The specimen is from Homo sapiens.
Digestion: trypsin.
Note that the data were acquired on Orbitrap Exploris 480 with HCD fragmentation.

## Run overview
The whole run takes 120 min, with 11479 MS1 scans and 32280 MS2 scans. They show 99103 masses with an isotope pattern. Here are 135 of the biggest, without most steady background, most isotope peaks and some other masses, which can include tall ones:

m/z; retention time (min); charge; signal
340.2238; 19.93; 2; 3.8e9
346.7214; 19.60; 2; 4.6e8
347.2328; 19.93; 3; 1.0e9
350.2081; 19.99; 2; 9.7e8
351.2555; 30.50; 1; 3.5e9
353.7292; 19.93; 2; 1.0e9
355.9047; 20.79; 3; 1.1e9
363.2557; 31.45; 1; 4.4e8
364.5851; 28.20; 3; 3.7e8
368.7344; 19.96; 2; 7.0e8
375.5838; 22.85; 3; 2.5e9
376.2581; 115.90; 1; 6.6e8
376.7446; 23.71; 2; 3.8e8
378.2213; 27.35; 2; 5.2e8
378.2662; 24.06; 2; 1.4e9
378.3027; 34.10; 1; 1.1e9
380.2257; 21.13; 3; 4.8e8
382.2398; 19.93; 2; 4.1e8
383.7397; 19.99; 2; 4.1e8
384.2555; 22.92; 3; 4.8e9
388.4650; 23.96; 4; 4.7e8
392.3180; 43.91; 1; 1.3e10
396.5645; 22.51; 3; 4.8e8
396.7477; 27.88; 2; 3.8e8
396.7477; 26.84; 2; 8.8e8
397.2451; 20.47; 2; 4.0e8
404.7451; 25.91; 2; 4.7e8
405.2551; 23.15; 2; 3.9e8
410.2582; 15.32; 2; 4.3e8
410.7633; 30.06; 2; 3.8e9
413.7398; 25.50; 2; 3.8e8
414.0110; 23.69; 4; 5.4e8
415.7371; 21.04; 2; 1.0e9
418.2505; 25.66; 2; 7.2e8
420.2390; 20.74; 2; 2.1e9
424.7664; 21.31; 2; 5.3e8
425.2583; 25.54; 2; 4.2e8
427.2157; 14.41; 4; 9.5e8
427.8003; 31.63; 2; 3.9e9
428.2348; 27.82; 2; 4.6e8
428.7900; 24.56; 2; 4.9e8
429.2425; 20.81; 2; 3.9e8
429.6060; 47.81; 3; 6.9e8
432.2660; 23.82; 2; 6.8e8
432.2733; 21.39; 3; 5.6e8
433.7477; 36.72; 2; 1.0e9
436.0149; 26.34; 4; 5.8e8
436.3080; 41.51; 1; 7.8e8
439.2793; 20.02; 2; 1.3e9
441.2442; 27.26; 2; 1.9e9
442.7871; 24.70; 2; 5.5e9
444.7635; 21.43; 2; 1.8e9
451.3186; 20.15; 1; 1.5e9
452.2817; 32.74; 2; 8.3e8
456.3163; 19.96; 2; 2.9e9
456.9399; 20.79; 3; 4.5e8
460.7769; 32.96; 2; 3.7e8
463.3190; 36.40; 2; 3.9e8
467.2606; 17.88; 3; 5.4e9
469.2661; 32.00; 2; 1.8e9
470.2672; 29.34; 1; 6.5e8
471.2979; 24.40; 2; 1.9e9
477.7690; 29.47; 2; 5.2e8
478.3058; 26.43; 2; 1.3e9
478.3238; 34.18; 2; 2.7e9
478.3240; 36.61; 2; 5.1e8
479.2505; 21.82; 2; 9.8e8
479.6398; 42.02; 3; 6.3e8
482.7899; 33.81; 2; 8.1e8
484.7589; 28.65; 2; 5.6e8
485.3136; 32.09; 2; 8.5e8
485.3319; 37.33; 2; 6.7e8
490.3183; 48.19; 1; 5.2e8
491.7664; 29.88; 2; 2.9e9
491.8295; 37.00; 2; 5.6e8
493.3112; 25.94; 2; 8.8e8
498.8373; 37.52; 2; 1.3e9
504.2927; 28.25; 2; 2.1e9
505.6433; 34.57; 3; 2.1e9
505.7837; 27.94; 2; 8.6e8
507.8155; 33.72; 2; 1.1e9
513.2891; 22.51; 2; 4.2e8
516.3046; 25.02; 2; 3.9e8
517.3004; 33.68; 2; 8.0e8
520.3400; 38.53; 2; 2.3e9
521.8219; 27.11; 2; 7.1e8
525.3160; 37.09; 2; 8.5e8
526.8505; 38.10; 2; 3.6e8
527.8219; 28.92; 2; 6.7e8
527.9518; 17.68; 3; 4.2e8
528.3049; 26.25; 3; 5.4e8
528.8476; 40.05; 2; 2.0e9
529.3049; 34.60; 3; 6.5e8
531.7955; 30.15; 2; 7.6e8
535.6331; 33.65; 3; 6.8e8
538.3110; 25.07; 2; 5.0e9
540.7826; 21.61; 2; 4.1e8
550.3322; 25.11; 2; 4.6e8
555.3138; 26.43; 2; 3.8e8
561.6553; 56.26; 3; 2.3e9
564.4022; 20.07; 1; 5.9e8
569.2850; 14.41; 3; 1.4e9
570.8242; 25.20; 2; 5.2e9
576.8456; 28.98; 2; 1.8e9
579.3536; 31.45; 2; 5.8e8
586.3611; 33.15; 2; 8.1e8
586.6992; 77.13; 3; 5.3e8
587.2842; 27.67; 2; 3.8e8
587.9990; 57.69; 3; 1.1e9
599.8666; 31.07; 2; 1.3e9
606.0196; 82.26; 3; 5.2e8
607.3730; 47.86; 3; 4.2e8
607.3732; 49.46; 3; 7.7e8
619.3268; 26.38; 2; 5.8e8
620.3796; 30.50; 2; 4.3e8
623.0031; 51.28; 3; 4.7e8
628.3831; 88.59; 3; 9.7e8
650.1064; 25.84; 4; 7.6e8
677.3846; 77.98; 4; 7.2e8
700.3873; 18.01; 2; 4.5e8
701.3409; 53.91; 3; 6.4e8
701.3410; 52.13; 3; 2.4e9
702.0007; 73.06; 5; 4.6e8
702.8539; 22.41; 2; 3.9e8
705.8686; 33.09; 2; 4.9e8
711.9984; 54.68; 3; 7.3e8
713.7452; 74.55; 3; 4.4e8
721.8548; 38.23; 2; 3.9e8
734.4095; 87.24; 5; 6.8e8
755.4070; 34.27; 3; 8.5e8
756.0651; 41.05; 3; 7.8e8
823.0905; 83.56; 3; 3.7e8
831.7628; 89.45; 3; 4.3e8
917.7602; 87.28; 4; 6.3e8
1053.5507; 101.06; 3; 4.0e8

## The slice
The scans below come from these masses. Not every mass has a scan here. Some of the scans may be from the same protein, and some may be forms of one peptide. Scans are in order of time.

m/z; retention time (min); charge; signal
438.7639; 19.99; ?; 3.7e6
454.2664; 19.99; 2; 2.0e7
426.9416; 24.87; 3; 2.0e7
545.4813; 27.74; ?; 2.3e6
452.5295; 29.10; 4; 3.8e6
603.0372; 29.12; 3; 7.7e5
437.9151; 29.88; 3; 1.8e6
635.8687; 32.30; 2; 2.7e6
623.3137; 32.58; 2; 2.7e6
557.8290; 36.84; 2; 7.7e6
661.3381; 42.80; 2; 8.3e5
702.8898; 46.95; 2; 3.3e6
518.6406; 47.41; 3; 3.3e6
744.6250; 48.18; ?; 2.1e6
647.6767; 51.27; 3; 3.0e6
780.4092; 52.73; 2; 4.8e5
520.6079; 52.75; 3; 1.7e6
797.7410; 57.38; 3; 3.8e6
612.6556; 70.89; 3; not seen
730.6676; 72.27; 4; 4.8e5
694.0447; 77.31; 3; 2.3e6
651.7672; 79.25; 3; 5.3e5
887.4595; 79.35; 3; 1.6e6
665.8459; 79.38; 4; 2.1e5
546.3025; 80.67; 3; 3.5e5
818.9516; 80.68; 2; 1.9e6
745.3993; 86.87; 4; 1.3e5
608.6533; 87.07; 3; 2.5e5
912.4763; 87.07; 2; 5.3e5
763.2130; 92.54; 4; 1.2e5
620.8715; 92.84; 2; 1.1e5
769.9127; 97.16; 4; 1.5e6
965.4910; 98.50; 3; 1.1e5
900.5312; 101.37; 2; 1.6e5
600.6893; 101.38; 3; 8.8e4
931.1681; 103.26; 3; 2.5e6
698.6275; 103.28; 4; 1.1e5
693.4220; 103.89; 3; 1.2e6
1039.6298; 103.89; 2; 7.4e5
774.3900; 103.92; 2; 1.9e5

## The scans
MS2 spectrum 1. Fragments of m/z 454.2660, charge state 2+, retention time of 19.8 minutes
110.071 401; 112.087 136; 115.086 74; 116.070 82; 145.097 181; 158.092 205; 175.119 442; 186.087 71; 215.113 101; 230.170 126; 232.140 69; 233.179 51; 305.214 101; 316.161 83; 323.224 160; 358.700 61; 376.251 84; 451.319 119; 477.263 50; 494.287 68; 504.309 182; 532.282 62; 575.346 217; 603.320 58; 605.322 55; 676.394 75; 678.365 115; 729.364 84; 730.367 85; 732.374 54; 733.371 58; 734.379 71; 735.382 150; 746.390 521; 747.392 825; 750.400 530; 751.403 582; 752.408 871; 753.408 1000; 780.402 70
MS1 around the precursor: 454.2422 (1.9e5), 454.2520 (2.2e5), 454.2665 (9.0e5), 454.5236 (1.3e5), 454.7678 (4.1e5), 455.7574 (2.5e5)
Plausible peptides:
1) [+304.2071]-AGAATGR (0.80)
From: ATP synthase F(1) complex subunit beta, mitochondrial (ATP5F1B, P06576), if the peptide is right
Fragment assignments: {"y1": 175.119, "b4": 575.346, "y1-17": 158.092, "b3": 504.309, "R-17 immonium": 112.087, "y2-17": 215.113, "tag ion": 305.214, "b1": 376.251, "y3-17": 316.161, "b5": 676.394, "y2": 232.140, "y6": 532.282}

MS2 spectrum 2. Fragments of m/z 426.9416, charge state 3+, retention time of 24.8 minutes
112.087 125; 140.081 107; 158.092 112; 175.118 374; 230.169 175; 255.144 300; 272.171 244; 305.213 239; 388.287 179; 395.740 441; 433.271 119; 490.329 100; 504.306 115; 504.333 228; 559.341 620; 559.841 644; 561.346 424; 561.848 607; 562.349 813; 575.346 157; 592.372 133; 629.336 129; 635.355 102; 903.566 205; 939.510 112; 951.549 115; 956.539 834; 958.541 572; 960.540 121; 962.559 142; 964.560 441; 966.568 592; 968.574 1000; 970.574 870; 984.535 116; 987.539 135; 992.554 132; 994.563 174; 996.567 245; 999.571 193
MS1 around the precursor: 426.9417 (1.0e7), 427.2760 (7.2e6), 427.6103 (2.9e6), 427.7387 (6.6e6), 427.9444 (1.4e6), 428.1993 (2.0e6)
Plausible peptides:
1) [+304.2071]-AGAAK[+304.2071]PR (0.90)
From: Histone H1.3 (H1-3, P16402)
Fragment assignments: {"y1": 175.118, "y2-17": 255.144, "y2": 272.171, "tag ion": 305.213, "y6": 903.566, "b4": 575.346, "R-17 immonium": 112.087, "b2": 433.271, "b3": 504.306, "y1-17": 158.092}

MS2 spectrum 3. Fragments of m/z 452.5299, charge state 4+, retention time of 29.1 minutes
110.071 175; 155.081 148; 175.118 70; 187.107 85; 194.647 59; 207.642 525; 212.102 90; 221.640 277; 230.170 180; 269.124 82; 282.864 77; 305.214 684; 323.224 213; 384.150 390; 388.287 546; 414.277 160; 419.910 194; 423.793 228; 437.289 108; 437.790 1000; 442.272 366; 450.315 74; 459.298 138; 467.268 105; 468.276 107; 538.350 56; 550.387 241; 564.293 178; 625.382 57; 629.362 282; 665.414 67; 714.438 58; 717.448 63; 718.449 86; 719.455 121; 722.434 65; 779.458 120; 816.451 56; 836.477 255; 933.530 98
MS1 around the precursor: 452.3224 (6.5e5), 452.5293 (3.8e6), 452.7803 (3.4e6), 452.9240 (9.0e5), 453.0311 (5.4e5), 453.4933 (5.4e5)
Plausible peptides:
1) [+304.2071]-HK[+304.2071]PGGGDVK[+304.2071] (0.99)
From: Microtubule-associated protein 4 (MAP4, P27816)
Fragment assignments: {"b2(2+)": 437.790, "tag ion": 305.214, "internal-PGGGD": 384.150, "b1": 442.272, "b7(2+)": 629.362, "b1(2+)": 221.640, "y6": 836.477, "y2": 550.387, "b7(3+)": 419.910, "H immonium": 110.071, "a1": 414.277, "internal-PG": 155.081, "y5": 779.458, "y7(2+)": 467.268, "y7": 933.530, "internal-PGG": 212.102, "internal-PGGG": 269.124, "y3": 665.414, "y4": 722.434}

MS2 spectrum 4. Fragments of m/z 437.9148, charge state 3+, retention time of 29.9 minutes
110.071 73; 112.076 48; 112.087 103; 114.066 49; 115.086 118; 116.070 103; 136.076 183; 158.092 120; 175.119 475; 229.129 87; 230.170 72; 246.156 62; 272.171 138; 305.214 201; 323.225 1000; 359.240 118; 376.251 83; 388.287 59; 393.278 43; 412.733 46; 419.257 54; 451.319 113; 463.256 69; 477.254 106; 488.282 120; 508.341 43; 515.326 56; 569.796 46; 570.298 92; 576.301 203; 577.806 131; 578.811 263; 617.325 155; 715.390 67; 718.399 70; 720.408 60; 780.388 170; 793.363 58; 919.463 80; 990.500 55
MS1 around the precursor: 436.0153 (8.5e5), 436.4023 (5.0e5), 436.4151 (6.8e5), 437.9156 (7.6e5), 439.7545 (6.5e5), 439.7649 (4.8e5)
Plausible peptides:
1) [+304.2071]-ARYEEIAR (0.99)
From: Keratin, type II cytoskeletal 78 (KRT78, Q8N1N4) (or a close relative), a common contaminant
Fragment assignments: {"y1": 175.119, "tag ion": 305.214, "Y immonium": 136.076, "y6": 780.388, "y5": 617.325, "y1-17": 158.092, "y4": 488.282, "y3": 359.240, "b5(2+)": 477.254, "R-17 immonium": 112.087, "y2-17": 229.129, "b1": 376.251, "y7-17": 919.463, "y2": 246.156, "b2-17": 515.326, "b4(2+)": 412.733}

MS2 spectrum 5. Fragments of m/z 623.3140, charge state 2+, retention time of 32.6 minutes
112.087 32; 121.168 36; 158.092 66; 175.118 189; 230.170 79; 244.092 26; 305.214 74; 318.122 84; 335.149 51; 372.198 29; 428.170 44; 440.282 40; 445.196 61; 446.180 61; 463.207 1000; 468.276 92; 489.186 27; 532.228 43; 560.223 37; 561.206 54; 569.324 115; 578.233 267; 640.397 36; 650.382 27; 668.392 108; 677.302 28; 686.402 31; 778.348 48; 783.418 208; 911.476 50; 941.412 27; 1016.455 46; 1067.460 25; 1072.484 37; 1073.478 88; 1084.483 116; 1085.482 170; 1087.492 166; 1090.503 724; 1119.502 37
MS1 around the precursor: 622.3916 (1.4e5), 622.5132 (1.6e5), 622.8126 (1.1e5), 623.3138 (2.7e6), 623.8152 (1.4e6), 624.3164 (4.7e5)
Plausible peptides:
1) [+304.2071]-YTVN[+0.9840]QC[+57.0215]R (0.99)
From: Ceruloplasmin (CP, P00450)
Fragment assignments: {"y3": 463.207, "y4": 578.233, "b4": 783.418, "y1": 175.118, "b2": 569.324, "b3": 668.392, "b1": 468.276, "y2-17": 318.122, "tag ion": 305.214, "y1-17": 158.092, "y3-18": 445.196, "y3-17": 446.180, "y4-17": 561.206, "y2": 335.149, "b5": 911.476, "y6": 778.348, "a1": 440.282, "y4-18": 560.223, "a3": 640.397, "R-17 immonium": 112.087, "y5": 677.302, "b3-18": 650.382, "internal-N[+0.9840]Q": 244.092}

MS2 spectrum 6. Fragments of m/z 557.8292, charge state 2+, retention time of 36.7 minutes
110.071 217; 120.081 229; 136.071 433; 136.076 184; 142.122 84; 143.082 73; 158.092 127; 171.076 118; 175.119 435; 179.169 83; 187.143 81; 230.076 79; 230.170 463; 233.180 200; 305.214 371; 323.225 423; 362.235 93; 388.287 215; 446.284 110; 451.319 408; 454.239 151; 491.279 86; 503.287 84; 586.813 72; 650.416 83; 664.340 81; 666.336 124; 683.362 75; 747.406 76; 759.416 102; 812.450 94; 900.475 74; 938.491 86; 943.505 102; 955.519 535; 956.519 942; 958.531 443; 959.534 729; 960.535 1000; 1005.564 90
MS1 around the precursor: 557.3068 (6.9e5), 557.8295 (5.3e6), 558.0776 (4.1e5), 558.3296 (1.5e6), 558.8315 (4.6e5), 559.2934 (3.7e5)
Plausible peptides: not identified

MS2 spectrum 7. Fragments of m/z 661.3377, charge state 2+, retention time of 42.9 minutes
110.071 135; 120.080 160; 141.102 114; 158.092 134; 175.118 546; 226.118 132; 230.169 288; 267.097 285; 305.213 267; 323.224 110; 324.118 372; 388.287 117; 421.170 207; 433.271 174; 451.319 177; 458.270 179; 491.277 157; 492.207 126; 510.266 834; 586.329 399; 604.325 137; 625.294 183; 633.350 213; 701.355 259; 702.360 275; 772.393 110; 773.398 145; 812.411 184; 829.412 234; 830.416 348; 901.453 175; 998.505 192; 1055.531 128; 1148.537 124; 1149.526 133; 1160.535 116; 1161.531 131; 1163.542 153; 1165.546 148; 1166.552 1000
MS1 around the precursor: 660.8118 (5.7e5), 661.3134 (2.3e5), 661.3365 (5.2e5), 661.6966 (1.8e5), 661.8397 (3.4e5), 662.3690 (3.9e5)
Plausible peptides:
1) [+304.2071]-QYTDSTFR (0.98)
From: Ceruloplasmin (CP, P00450)
Fragment assignments: {"y4": 510.266, "y1": 175.118, "tag ion": 305.213, "b4": 812.411, "y5": 625.294, "b1": 433.271, "F immonium": 120.080, "y1-17": 158.092}

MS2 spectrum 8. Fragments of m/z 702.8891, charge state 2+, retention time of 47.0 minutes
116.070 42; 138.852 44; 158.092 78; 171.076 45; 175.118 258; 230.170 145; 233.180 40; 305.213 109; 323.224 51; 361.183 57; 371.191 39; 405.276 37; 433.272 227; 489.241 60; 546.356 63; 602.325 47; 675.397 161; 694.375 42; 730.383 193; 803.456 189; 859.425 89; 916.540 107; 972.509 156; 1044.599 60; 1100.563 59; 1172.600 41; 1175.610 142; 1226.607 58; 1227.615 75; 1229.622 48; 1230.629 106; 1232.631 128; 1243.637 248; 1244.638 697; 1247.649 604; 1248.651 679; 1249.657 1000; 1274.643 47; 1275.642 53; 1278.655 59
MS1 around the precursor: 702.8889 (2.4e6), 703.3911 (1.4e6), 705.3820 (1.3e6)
Plausible peptides:
1) [+304.2071]-QLEQLQGER (0.99)
From: Keratin, type II cytoskeletal 78 (KRT78, Q8N1N4) (or a close relative), a common contaminant
Fragment assignments: {"y1": 175.118, "b1": 433.272, "y6": 730.383, "b4": 803.456, "b3": 675.397, "y8": 972.509, "tag ion": 305.213, "b5": 916.540, "y7": 859.425, "y1-17": 158.092, "b2": 546.356, "b6": 1044.599, "y4": 489.241, "y3": 361.183, "y5": 602.325, "precursor-17(2+)": 694.375, "internal-LEQ": 371.191, "a1": 405.276}

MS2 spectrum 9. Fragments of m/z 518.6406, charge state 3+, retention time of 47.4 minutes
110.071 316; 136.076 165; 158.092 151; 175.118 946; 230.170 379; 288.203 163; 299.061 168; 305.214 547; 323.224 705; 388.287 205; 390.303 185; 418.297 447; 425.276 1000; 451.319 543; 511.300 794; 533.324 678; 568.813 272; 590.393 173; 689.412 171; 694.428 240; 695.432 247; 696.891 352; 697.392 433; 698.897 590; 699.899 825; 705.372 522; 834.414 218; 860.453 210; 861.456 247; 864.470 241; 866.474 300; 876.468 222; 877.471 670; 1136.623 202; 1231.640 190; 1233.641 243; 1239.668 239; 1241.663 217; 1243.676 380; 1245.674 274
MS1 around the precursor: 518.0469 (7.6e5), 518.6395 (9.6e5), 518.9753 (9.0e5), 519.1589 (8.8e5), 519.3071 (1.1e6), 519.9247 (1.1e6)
Plausible peptides:
1) [+304.2071]-LDGN[+0.9840]EIK[+304.2071]R (0.98)
From: Fibromodulin (FMOD, Q06828)
Fragment assignments: {"y4(2+)": 425.276, "y1": 175.118, "y6(2+)": 511.300, "b2": 533.324, "tag ion": 305.214, "b4": 705.372, "b1": 418.297, "y7(2+)": 568.813, "b5": 834.414, "y7": 1136.623, "a1": 390.303, "y2-17": 590.393, "y1-17": 158.092}

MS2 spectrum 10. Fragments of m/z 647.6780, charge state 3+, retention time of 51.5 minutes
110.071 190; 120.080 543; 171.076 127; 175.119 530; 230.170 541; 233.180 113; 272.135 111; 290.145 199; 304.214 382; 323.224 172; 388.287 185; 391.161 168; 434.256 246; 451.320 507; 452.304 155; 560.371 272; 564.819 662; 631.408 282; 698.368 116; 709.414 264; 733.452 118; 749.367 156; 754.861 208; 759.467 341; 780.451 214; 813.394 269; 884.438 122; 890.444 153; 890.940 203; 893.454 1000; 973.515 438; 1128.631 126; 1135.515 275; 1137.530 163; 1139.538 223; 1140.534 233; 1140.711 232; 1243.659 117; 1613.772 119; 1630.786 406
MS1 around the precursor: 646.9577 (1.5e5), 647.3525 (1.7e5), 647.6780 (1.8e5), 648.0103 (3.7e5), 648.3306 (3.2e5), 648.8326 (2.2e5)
Plausible peptides:
1) [+304.2071]-EYTDASFTN[+0.9840]RK[+304.2071] (0.95)
From: Ceruloplasmin (CP, P00450)
Fragment assignments: {"y7(2+)": 564.819, "F immonium": 120.080, "y1": 451.320, "y2(2+)": 304.214, "b4": 813.394, "b1": 434.256, "y7": 1128.631, "b5": 884.438, "y8": 1243.659, "b3": 698.368}

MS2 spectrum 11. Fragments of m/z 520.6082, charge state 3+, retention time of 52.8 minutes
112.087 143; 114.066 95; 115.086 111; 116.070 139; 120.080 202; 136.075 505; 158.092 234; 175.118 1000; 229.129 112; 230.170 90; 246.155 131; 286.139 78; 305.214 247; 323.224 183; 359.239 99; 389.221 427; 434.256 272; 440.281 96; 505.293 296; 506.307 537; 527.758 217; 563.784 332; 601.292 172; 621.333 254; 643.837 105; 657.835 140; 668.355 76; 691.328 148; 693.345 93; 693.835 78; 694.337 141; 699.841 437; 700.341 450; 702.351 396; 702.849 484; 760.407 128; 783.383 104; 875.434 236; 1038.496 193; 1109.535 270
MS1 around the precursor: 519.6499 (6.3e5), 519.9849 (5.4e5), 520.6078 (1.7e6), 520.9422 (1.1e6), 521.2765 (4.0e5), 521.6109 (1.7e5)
Plausible peptides:
1) [+304.2071]-EAYDRDFLAR (0.99)
From: Alpha-1,3-mannosyl-glycoprotein 2-beta-N-acetylglucosaminyltransferase (MGAT1, P26572)
Fragment assignments: {"y1": 175.118, "y4": 506.307, "Y immonium": 136.075, "y6(2+)": 389.221, "y9(2+)": 563.784, "b2": 505.293, "b1": 434.256, "y9-17": 1109.535, "y5": 621.333, "tag ion": 305.214, "y7-17": 875.434, "y1-17": 158.092, "b6(2+)": 527.758, "F immonium": 120.080, "y8-17": 1038.496, "b7(2+)": 601.292, "R-17 immonium": 112.087, "b8(2+)": 657.835, "y2": 246.155, "y6-17": 760.407, "y2-17": 229.129, "b4": 783.383, "y3": 359.239, "b3": 668.355}

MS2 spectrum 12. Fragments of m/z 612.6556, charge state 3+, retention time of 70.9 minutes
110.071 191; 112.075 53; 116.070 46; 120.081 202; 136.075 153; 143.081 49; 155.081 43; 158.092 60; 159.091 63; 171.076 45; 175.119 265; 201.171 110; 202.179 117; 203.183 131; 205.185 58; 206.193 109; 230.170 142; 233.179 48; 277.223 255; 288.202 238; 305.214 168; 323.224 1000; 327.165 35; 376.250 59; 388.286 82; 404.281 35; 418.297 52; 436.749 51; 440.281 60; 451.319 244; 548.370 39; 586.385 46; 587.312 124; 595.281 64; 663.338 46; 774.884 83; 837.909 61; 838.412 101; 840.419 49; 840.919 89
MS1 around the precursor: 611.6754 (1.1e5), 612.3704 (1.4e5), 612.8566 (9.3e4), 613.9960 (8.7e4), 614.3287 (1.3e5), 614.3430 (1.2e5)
Plausible peptides:
1) [+304.2071]-GWDSVDREVAEIR (0.90)
From: Solute carrier family 2, facilitated glucose transporter member 5 (SLC2A5, P22732)
Fragment assignments: {"y1": 175.119, "y2": 288.202, "tag ion": 305.214, "y10(2+)": 587.312, "b11(2+)": 774.884, "W immonium": 159.091, "y1-17": 158.092, "y7(2+)": 436.749, "b3": 663.338}

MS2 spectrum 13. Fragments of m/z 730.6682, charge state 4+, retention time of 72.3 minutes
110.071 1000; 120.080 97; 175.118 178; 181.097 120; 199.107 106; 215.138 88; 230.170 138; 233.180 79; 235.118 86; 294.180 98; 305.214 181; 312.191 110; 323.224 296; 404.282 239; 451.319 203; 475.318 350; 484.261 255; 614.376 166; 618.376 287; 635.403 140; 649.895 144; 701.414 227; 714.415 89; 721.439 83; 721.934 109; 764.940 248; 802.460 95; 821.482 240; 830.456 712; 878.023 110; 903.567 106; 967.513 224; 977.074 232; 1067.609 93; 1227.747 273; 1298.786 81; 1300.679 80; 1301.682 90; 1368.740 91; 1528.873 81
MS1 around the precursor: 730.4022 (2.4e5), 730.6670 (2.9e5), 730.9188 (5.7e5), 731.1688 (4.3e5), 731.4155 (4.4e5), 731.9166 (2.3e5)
Plausible peptides:
1) [+304.2071]-VAPEEHPTLLTEAPLNPK[+304.2071]ANR[+14.0157] (0.35)
From: Actin, aortic smooth muscle (ACTA2, P62736) (or a close relative), if the peptide is right
Fragment assignments: {"H immonium": 110.071, "b5": 830.456, "b2": 475.318, "y8": 1227.747, "b6(2+)": 484.261, "y11(2+)": 764.940, "y12(2+)": 821.482, "b1": 404.282, "y15(2+)": 977.074, "b4": 701.414, "b6": 967.513, "tag ion": 305.214, "y8(2+)": 614.376, "y9(2+)": 649.895, "internal-PT-18": 181.097, "internal-PTL": 312.191, "y13(2+)": 878.023, "internal-PT": 199.107, "y5": 903.567, "internal-PTL-18": 294.180, "a5": 802.460, "y10(2+)": 714.415, "internal-TL": 215.138, "internal-HP": 235.118, "y11": 1528.873, "y9": 1298.786}

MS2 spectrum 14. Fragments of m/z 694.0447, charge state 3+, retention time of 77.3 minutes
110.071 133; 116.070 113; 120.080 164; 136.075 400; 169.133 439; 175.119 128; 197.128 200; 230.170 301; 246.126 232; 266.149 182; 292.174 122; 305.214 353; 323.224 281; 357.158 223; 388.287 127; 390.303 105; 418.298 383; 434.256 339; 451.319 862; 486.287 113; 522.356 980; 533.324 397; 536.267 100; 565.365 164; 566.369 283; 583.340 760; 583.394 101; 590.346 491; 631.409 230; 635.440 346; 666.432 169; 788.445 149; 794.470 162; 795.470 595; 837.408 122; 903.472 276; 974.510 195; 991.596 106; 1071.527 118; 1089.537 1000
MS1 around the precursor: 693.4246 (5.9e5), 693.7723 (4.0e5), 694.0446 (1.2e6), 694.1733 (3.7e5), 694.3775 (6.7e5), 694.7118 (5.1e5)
Plausible peptides:
1) [+304.2071]-EVGPTN[+0.9840]ADPVC[+57.0215]LAK[+304.2071] (0.99)
From: Ceruloplasmin (CP, P00450)
Fragment assignments: {"b8": 1089.537, "y2": 522.356, "y1": 451.319, "y4": 795.470, "b3": 590.346, "internal-PV-28": 169.133, "b2": 533.324, "tag ion": 305.214, "y3": 635.440, "b1": 434.256, "b6": 903.472, "internal-PVC[+57.0215]": 357.158, "internal-PV": 197.128, "b7": 974.510, "b5": 788.445, "b8-18": 1071.527, "y6": 991.596}

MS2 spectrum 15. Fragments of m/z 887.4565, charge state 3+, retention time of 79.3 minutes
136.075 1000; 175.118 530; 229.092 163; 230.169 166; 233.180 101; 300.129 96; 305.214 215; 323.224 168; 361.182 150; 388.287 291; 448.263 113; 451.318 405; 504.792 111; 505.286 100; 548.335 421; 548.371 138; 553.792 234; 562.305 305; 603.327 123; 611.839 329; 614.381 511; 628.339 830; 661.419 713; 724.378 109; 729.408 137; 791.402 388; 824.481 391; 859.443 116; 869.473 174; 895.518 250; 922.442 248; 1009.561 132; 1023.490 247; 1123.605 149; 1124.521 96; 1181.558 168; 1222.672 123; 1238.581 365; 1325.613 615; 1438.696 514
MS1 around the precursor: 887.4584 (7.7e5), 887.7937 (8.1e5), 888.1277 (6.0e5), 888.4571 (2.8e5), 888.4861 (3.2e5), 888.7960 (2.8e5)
Plausible peptides:
1) K[+304.2071]DLYANNVLSGGTTMYPGIADR (0.98)
From: Actin, aortic smooth muscle (ACTA2, P62736) (or a close relative)
Fragment assignments: {"Y immonium": 136.075, "y6": 628.339, "b3": 661.419, "y13": 1325.613, "y1": 175.118, "y14": 1438.696, "b2": 548.335, "b4": 824.481, "y7": 791.402, "y12": 1238.581, "b8(2+)": 611.839, "b7(2+)": 562.305, "b5": 895.518, "y8": 922.442, "y9": 1023.490, "b7-17(2+)": 553.792, "tag ion": 305.214, "y11": 1181.558, "internal-NN": 229.092, "y3": 361.182, "b7": 1123.605, "b6": 1009.561, "b8": 1222.672, "b8-17(2+)": 603.327, "b5(2+)": 448.263, "b6(2+)": 505.286, "internal-ANN": 300.129}

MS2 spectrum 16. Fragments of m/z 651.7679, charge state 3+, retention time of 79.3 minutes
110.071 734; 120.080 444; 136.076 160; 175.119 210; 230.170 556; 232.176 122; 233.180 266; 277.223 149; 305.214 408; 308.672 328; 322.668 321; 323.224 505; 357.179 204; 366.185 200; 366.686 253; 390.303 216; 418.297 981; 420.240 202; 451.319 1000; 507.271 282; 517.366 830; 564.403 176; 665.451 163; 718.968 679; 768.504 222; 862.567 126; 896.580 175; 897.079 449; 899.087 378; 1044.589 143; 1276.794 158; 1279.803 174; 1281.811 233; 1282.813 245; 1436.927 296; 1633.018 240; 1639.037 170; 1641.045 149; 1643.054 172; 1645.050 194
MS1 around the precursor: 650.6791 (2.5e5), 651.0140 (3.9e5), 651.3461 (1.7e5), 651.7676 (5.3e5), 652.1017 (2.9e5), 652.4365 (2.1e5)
Plausible peptides:
1) [+304.2071]-LVPLK[+304.2071]ETIK[+304.2071] (0.99)
From: ATP synthase F(1) complex subunit beta, mitochondrial (ATP5F1B, P06576)
Fragment assignments: {"y1": 451.319, "b1": 418.297, "b2": 517.366, "y7(2+)": 718.968, "tag ion": 305.214, "y7": 1436.927, "y8(2+)": 768.504, "a1": 390.303, "y2": 564.403, "y3": 665.451}

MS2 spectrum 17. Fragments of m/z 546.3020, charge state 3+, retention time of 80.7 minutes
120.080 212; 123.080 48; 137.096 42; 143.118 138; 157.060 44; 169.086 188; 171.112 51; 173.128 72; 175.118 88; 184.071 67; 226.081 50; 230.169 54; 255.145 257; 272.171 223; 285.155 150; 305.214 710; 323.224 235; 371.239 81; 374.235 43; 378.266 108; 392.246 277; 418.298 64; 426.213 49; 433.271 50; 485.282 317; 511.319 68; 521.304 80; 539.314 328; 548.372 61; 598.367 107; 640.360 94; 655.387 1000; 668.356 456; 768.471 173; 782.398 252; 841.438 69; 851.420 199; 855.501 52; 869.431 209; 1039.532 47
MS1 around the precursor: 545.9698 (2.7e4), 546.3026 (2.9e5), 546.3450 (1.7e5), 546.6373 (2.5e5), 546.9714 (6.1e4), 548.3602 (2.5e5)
Plausible peptides:
1) [+304.2071]-SFENSLGINVPR (0.99)
From: UTP--glucose-1-phosphate uridylyltransferase (UGP2, Q16851)
Fragment assignments: {"y6": 655.387, "tag ion": 305.214, "b3": 668.356, "b2": 539.314, "y4": 485.282, "b1": 392.246, "y2-17": 255.145, "b4": 782.398, "y2": 272.171, "F immonium": 120.080, "b5": 869.431, "b5-18": 851.420, "y7": 768.471, "internal-GIN": 285.155, "internal-LG-28": 143.118, "y5": 598.367, "a3": 640.360, "y1": 175.118, "y3": 371.239, "b2-18": 521.304, "a5": 841.438, "a2": 511.319, "y8": 855.501, "internal-LG": 171.112, "b7": 1039.532}

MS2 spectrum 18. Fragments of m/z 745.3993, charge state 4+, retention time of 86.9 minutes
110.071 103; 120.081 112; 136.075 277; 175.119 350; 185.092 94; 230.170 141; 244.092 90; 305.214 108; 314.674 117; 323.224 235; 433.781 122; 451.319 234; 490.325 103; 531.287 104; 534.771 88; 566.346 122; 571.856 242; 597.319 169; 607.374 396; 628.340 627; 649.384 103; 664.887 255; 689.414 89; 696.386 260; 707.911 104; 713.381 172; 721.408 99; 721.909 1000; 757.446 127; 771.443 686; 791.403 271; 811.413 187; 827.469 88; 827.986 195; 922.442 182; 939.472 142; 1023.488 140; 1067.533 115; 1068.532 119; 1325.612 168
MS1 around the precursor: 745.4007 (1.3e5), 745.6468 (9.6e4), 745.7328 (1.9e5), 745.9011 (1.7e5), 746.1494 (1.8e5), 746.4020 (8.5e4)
Plausible peptides: unknown

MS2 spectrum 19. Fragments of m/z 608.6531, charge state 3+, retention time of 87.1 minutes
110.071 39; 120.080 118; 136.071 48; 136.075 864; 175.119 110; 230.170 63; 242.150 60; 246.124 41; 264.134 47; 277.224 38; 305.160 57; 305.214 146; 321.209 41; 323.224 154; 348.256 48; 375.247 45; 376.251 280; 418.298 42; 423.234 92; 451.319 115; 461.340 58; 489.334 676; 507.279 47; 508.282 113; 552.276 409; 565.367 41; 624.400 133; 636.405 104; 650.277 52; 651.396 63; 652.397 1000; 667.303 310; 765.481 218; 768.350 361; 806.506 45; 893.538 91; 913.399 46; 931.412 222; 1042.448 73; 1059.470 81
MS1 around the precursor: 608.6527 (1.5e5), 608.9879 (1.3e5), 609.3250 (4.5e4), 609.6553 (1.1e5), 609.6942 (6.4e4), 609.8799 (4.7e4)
Plausible peptides:
1) [+304.2071]-ALYLQYTDETFR (0.99)
From: Ceruloplasmin (CP, P00450)
Fragment assignments: {"b3": 652.397, "Y immonium": 136.075, "b2": 489.334, "y4": 552.276, "y6": 768.350, "y5": 667.303, "b1": 376.251, "y7": 931.412, "b4": 765.481, "tag ion": 305.214, "a3": 624.400, "F immonium": 120.080, "y1": 175.119, "y3": 423.234, "b5": 893.538, "y8": 1059.470, "y8-17": 1042.448, "internal-LQ": 242.150, "a2": 461.340, "y2-17": 305.160, "y5-17": 650.277, "a1": 348.256, "y7-18": 913.399}

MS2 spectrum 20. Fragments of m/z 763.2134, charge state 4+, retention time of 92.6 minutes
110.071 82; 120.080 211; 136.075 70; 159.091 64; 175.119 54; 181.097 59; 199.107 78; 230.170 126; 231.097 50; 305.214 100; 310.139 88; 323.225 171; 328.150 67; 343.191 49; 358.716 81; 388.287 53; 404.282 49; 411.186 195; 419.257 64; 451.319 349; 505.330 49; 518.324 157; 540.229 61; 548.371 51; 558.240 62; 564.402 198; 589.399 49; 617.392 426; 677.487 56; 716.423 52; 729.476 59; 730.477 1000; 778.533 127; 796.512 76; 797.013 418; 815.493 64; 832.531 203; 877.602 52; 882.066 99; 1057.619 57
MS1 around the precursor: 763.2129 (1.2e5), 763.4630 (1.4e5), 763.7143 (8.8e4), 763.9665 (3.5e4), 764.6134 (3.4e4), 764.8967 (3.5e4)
Plausible peptides:
1) [+304.2071]-NVVLPTETEVAPAK[+304.2071]DVTLLK[+304.2071] (0.99)
From: Microtubule-associated protein 4 (MAP4, P27816)
Fragment assignments: {"b4": 730.477, "b3": 617.392, "y9(2+)": 797.013, "y1": 451.319, "y10(2+)": 832.531, "y2": 564.402, "b2": 518.324, "y4": 778.533, "tag ion": 305.214, "y11(2+)": 882.066, "internal-PTE-18": 310.139, "internal-PT": 199.107, "internal-PTE": 328.150, "b1": 419.257, "internal-PAK[+304.2071]DV": 815.493, "internal-PTETE": 558.240, "internal-PT-18": 181.097, "b7": 1057.619, "y3": 677.487, "y5": 877.602, "internal-PAK[+304.2071]D": 716.423, "internal-TE": 231.097, "a3": 589.399}

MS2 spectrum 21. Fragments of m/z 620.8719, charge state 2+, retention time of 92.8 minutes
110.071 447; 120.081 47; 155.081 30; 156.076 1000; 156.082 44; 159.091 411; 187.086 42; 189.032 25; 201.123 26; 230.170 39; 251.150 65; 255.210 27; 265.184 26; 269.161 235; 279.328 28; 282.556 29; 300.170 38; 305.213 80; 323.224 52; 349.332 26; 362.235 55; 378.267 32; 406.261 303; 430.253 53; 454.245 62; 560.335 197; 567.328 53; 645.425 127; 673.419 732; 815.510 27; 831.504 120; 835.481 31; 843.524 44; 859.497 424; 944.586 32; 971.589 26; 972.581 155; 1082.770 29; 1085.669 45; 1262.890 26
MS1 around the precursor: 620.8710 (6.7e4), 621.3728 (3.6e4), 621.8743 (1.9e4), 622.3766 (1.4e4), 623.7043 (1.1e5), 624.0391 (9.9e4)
Plausible peptides:
1) [+304.2071]-TPGIWLLH (0.99)
From: Ceruloplasmin (CP, P00450)
Fragment assignments: {"y1": 156.076, "b4": 673.419, "H immonium": 110.071, "b5": 859.497, "W immonium": 159.091, "b1": 406.261, "y2": 269.161, "b3": 560.335, "b6": 972.581, "a4": 645.425, "a5": 831.504, "tag ion": 305.213, "y2-18": 251.150, "internal-PGIW": 454.245, "internal-PGIWL": 567.328, "b7": 1085.669, "internal-IW": 300.170, "a6": 944.586, "a1": 378.267, "y7": 835.481, "internal-PG": 155.081}

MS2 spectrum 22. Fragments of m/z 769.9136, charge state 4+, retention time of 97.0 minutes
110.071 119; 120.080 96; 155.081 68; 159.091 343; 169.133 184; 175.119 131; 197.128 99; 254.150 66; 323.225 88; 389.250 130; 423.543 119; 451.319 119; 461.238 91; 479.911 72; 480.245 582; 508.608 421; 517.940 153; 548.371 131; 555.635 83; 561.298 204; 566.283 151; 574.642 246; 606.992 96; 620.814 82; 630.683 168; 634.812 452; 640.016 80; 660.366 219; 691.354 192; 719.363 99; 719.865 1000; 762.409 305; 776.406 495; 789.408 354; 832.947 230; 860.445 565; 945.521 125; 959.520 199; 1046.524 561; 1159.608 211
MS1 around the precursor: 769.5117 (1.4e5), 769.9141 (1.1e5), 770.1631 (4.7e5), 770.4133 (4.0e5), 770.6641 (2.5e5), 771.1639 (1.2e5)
Plausible peptides:
1) [+304.2071]-ERGPEEEHLGILGPVIWAEVGDTIR (0.99)
From: Ceruloplasmin (CP, P00450)
Fragment assignments: {"b10(2+)": 719.865, "b10(3+)": 480.245, "y8": 860.445, "y9": 1046.524, "b11(2+)": 776.406, "b8(2+)": 634.812, "y7": 789.408, "W immonium": 159.091, "b13(3+)": 574.642, "b12(2+)": 832.947, "y6": 660.366, "y10": 1159.608, "y5": 561.298, "b15(2+)": 959.520, "b9(2+)": 691.354, "internal-PV-28": 169.133, "b11(3+)": 517.940, "b7(2+)": 566.283, "y1": 175.119, "y3": 389.250, "b8(3+)": 423.543, "H immonium": 110.071, "internal-PV": 197.128, "b14(3+)": 606.992, "b9(3+)": 461.238, "b12(3+)": 555.635, "b15(3+)": 640.016, "internal-GP": 155.081, "internal-GPV": 254.150}

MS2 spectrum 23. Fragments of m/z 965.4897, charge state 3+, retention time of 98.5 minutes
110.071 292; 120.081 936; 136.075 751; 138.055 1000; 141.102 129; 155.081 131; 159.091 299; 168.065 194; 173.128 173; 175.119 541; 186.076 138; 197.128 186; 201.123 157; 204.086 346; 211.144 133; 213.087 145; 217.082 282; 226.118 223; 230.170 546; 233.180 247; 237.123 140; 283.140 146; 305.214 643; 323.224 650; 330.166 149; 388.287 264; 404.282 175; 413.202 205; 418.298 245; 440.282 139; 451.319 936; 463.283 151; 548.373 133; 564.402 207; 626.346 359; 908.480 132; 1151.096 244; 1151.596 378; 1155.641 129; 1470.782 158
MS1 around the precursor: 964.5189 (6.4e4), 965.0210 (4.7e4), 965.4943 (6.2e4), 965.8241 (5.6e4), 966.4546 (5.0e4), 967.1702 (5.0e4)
Plausible peptides:
1) TDITYPAGFMDVISIDK[+304.2071]TGENFR (0.90)
From: Small ribosomal subunit protein eS4, X isoform (RPS4X, P62701)
Fragment assignments: {"F immonium": 120.081, "Y immonium": 136.075, "tag ion": 305.214, "y1": 175.119, "y18(2+) 13C": 1151.596, "b2": 217.082, "y18(2+)": 1151.096, "internal-PAG": 226.118, "b4-18": 413.202, "y10": 1470.782, "b3": 330.166, "y4(2+)": 283.140, "y7": 1155.641}

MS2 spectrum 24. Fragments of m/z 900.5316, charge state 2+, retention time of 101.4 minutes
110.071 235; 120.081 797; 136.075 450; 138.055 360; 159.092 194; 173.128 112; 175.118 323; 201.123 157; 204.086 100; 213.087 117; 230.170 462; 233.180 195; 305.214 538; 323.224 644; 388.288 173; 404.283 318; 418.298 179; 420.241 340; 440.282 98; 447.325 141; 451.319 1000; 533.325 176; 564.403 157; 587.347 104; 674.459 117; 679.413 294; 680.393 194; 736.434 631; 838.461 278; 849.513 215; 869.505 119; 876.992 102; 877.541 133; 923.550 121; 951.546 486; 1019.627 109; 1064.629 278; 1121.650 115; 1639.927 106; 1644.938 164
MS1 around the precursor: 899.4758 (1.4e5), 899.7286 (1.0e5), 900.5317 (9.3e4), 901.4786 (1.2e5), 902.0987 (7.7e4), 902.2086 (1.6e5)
Plausible peptides:
1) [+304.2071]-DIFTGLIGPMK[+304.2071] (0.99)
From: Ceruloplasmin (CP, P00450)
Fragment assignments: {"y1": 451.319, "F immonium": 120.081, "y4": 736.434, "tag ion": 305.214, "b6": 951.546, "b1": 420.241, "y3": 679.413, "b5": 838.461, "b7": 1064.629, "y5": 849.513, "b3": 680.393, "b2": 533.325, "a6": 923.550, "b8": 1121.650, "y7": 1019.627}

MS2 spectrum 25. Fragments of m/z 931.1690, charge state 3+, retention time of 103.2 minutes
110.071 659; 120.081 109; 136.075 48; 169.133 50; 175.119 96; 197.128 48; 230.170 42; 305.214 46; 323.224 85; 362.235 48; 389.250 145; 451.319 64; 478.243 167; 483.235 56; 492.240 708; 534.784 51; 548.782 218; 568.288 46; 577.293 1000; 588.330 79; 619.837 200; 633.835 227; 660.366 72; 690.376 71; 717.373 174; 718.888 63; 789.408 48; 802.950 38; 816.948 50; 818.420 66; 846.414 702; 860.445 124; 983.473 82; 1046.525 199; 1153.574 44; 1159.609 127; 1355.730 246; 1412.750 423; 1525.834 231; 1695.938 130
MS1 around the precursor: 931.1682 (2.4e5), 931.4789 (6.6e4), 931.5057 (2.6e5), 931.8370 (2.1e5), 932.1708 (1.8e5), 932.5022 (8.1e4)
Against scan 22, the neutral mass is about 285.14 Da lighter. The peaks in common include scan 22's y1, y3, y6, y7, y8, y9 and y10. Moved by the same mass, divided by the ion's charge: scan 22's b8(2+) to 492.240 (b6(2+) here), b9(2+) to 548.782 (b7(2+) here), b10(2+) to 577.293 (b8(2+) here), b11(2+) to 633.835 (b9(2+) here), b12(2+) to 690.376 (b10(2+) here).
Plausible peptides:
1) [+304.2071]-GPEEEHLGILGPVIWAEVGDTIR (0.99)
From: Ceruloplasmin (CP, P00450)
Fragment assignments: {"b8(2+)": 577.293, "b6(2+)": 492.240, "b5": 846.414, "H immonium": 110.071, "y13": 1412.750, "y12": 1355.730, "y14": 1525.834, "b9(2+)": 633.835, "b7(2+)": 548.782, "y9": 1046.525, "b4": 717.373, "y3": 389.250, "y16": 1695.938, "y10": 1159.609, "y8": 860.445, "y1": 175.119, "b6": 983.473, "b3": 588.330, "y6": 660.366, "b10(2+)": 690.376, "a5": 818.420, "b11(2+)": 718.888, "b6-18(2+)": 483.235, "internal-PV-28": 169.133, "b13(2+)": 816.948, "b1": 362.235, "y7": 789.408, "internal-PV": 197.128, "b8-18(2+)": 568.288, "tag ion": 305.214, "b8": 1153.574}

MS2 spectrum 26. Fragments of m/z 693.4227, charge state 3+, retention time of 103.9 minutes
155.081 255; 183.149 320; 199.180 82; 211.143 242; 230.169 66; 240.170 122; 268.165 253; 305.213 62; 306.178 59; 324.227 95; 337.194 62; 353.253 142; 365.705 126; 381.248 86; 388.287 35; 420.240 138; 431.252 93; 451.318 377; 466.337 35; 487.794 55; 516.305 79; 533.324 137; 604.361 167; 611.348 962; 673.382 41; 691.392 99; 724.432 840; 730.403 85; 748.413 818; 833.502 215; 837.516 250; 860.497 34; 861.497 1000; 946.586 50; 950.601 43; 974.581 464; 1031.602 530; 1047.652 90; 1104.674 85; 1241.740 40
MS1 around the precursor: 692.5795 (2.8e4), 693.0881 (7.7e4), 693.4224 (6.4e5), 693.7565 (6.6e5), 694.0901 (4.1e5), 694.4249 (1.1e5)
Plausible peptides:
1) [+304.2071]-DIASGLIGPLIIC[+57.0215]K[+304.2071] (0.99)
From: Ceruloplasmin (CP, P00450)
Fragment assignments: {"b6": 861.497, "y2": 611.348, "y3": 724.432, "b5": 748.413, "b8": 1031.602, "b7": 974.581, "y1": 451.318, "internal-PL-28": 183.149, "internal-GP": 155.081, "internal-IGP": 268.165, "y4": 837.516, "internal-PL": 211.143, "a6": 833.502, "b3": 604.361, "b1": 420.240, "b2": 533.324, "b4": 691.392, "internal-PLI": 324.227, "y6": 1047.652, "internal-LIGP": 381.248, "y7": 1104.674, "b5-18": 730.403, "tag ion": 305.213, "y2(2+)": 306.178, "a7": 946.586, "y5": 950.601, "b4-18": 673.382, "b10": 1241.740}

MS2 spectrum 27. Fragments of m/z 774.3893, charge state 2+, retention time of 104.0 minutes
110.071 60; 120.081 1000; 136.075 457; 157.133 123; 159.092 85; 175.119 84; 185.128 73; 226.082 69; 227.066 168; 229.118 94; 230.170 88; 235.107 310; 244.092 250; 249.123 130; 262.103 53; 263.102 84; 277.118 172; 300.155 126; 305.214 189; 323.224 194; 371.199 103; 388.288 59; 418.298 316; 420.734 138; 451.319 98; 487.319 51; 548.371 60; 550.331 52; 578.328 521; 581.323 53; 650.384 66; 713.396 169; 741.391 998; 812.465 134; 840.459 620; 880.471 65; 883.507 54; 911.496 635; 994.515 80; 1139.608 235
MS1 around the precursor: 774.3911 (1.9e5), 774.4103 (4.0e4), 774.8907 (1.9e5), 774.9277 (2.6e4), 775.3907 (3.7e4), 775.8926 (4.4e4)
Plausible peptides:
1) [+304.2071]-LC[+57.0215]YVALDFEN (0.99)
From: Actin, aortic smooth muscle (ACTA2, P62736) (or a close relative)
Fragment assignments: {"F immonium": 120.081, "b3": 741.391, "b5": 911.496, "b4": 840.459, "b2": 578.328, "Y immonium": 136.075, "b1": 418.298, "internal-DF-28": 235.107, "y2-18": 244.092, "b7": 1139.608, "tag ion": 305.214, "internal-FE": 277.118, "a3": 713.396, "a4": 812.465, "internal-FE-28": 249.123, "internal-ALD": 300.155, "internal-AL-28": 157.133, "internal-LD": 229.118, "internal-DF": 263.102, "internal-AL": 185.128, "a5": 883.507, "y2": 262.103, "a2": 550.331}

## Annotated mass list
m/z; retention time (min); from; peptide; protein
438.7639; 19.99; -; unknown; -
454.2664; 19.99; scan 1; [+304.2071]-AGAATGR (uncertain); ATP5F1B, if the peptide is right
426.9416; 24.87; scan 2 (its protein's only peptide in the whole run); [+304.2071]-AGAAK[+304.2071]PR; H1-3 (rests on one peptide)
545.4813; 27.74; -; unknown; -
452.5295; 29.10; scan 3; [+304.2071]-HK[+304.2071]PGGGDVK[+304.2071]; MAP4
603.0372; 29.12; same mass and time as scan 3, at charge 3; [+304.2071]-HK[+304.2071]PGGGDVK[+304.2071]; MAP4
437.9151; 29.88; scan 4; [+304.2071]-ARYEEIAR; KRT78 (or a close relative), a contaminant
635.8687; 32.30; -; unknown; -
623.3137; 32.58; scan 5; [+304.2071]-YTVN[+0.9840]QC[+57.0215]R; CP
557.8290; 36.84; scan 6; unknown; -
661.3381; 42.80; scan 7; [+304.2071]-QYTDSTFR; CP
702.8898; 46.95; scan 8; [+304.2071]-QLEQLQGER; KRT78 (or a close relative), a contaminant
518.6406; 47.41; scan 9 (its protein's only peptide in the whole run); [+304.2071]-LDGN[+0.9840]EIK[+304.2071]R; FMOD (rests on one peptide)
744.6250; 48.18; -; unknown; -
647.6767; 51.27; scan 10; [+304.2071]-EYTDASFTN[+0.9840]RK[+304.2071]; CP
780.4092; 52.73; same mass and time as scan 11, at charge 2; [+304.2071]-EAYDRDFLAR; MGAT1
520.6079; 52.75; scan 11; [+304.2071]-EAYDRDFLAR; MGAT1
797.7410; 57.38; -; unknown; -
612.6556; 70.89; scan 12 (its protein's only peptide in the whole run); [+304.2071]-GWDSVDREVAEIR; SLC2A5 (rests on one peptide)
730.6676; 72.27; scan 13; [+304.2071]-VAPEEHPTLLTEAPLNPK[+304.2071]ANR[+14.0157] (only a guess); ACTA2 (or a close relative), if the peptide is right
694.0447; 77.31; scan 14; [+304.2071]-EVGPTN[+0.9840]ADPVC[+57.0215]LAK[+304.2071]; CP
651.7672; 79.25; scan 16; [+304.2071]-LVPLK[+304.2071]ETIK[+304.2071]; ATP5F1B
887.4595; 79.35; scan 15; K[+304.2071]DLYANNVLSGGTTMYPGIADR; ACTA2 (or a close relative)
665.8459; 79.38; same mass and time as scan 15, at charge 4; K[+304.2071]DLYANNVLSGGTTMYPGIADR; ACTA2 (or a close relative)
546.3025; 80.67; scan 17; [+304.2071]-SFENSLGINVPR; UGP2
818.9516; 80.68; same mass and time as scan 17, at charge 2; [+304.2071]-SFENSLGINVPR; UGP2
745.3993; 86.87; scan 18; unknown; -
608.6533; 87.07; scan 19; [+304.2071]-ALYLQYTDETFR; CP
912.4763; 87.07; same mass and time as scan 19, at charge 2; [+304.2071]-ALYLQYTDETFR; CP
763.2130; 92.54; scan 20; [+304.2071]-NVVLPTETEVAPAK[+304.2071]DVTLLK[+304.2071]; MAP4
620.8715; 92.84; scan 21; [+304.2071]-TPGIWLLH; CP
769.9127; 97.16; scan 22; [+304.2071]-ERGPEEEHLGILGPVIWAEVGDTIR; CP
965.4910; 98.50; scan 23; TDITYPAGFMDVISIDK[+304.2071]TGENFR; RPS4X
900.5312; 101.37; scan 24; [+304.2071]-DIFTGLIGPMK[+304.2071]; CP
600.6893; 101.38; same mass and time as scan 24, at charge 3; [+304.2071]-DIFTGLIGPMK[+304.2071]; CP
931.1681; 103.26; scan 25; [+304.2071]-GPEEEHLGILGPVIWAEVGDTIR; CP
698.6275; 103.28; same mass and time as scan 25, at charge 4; [+304.2071]-GPEEEHLGILGPVIWAEVGDTIR; CP
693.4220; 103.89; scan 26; [+304.2071]-DIASGLIGPLIIC[+57.0215]K[+304.2071]; CP
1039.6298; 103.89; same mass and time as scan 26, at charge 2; [+304.2071]-DIASGLIGPLIIC[+57.0215]K[+304.2071]; CP
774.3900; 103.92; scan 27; [+304.2071]-LC[+57.0215]YVALDFEN; ACTA2 (or a close relative)

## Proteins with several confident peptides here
- Scans 3 and 20: 2 peptides of Microtubule-associated protein 4 (MAP4, P27816). These scans cover residues 333-352 and 1047-1055 of its 1152 residues.
- Scans 4 and 8: 2 peptides of Keratin, type II cytoskeletal 78 (KRT78, Q8N1N4), a common contaminant. These scans cover residues 172-180 and 287-294 of its 520 residues.
- Scans 5, 7, 10, 14, 19, 21, 22, 24, 25 and 26: 10 peptides of Ceruloplasmin (CP, P00450). These scans cover residues 70-81, 188-201, 427-462, 524-537, 548-558, 713-719, 786-793 and 1032-1039 of its 1065 residues.
- Scans 15 and 27: 2 peptides of Actin, aortic smooth muscle (ACTA2, P62736). These scans cover residues 218-227 and 293-314 of its 377 residues. Each could also come from a close relative. Scan 13 may belong here too.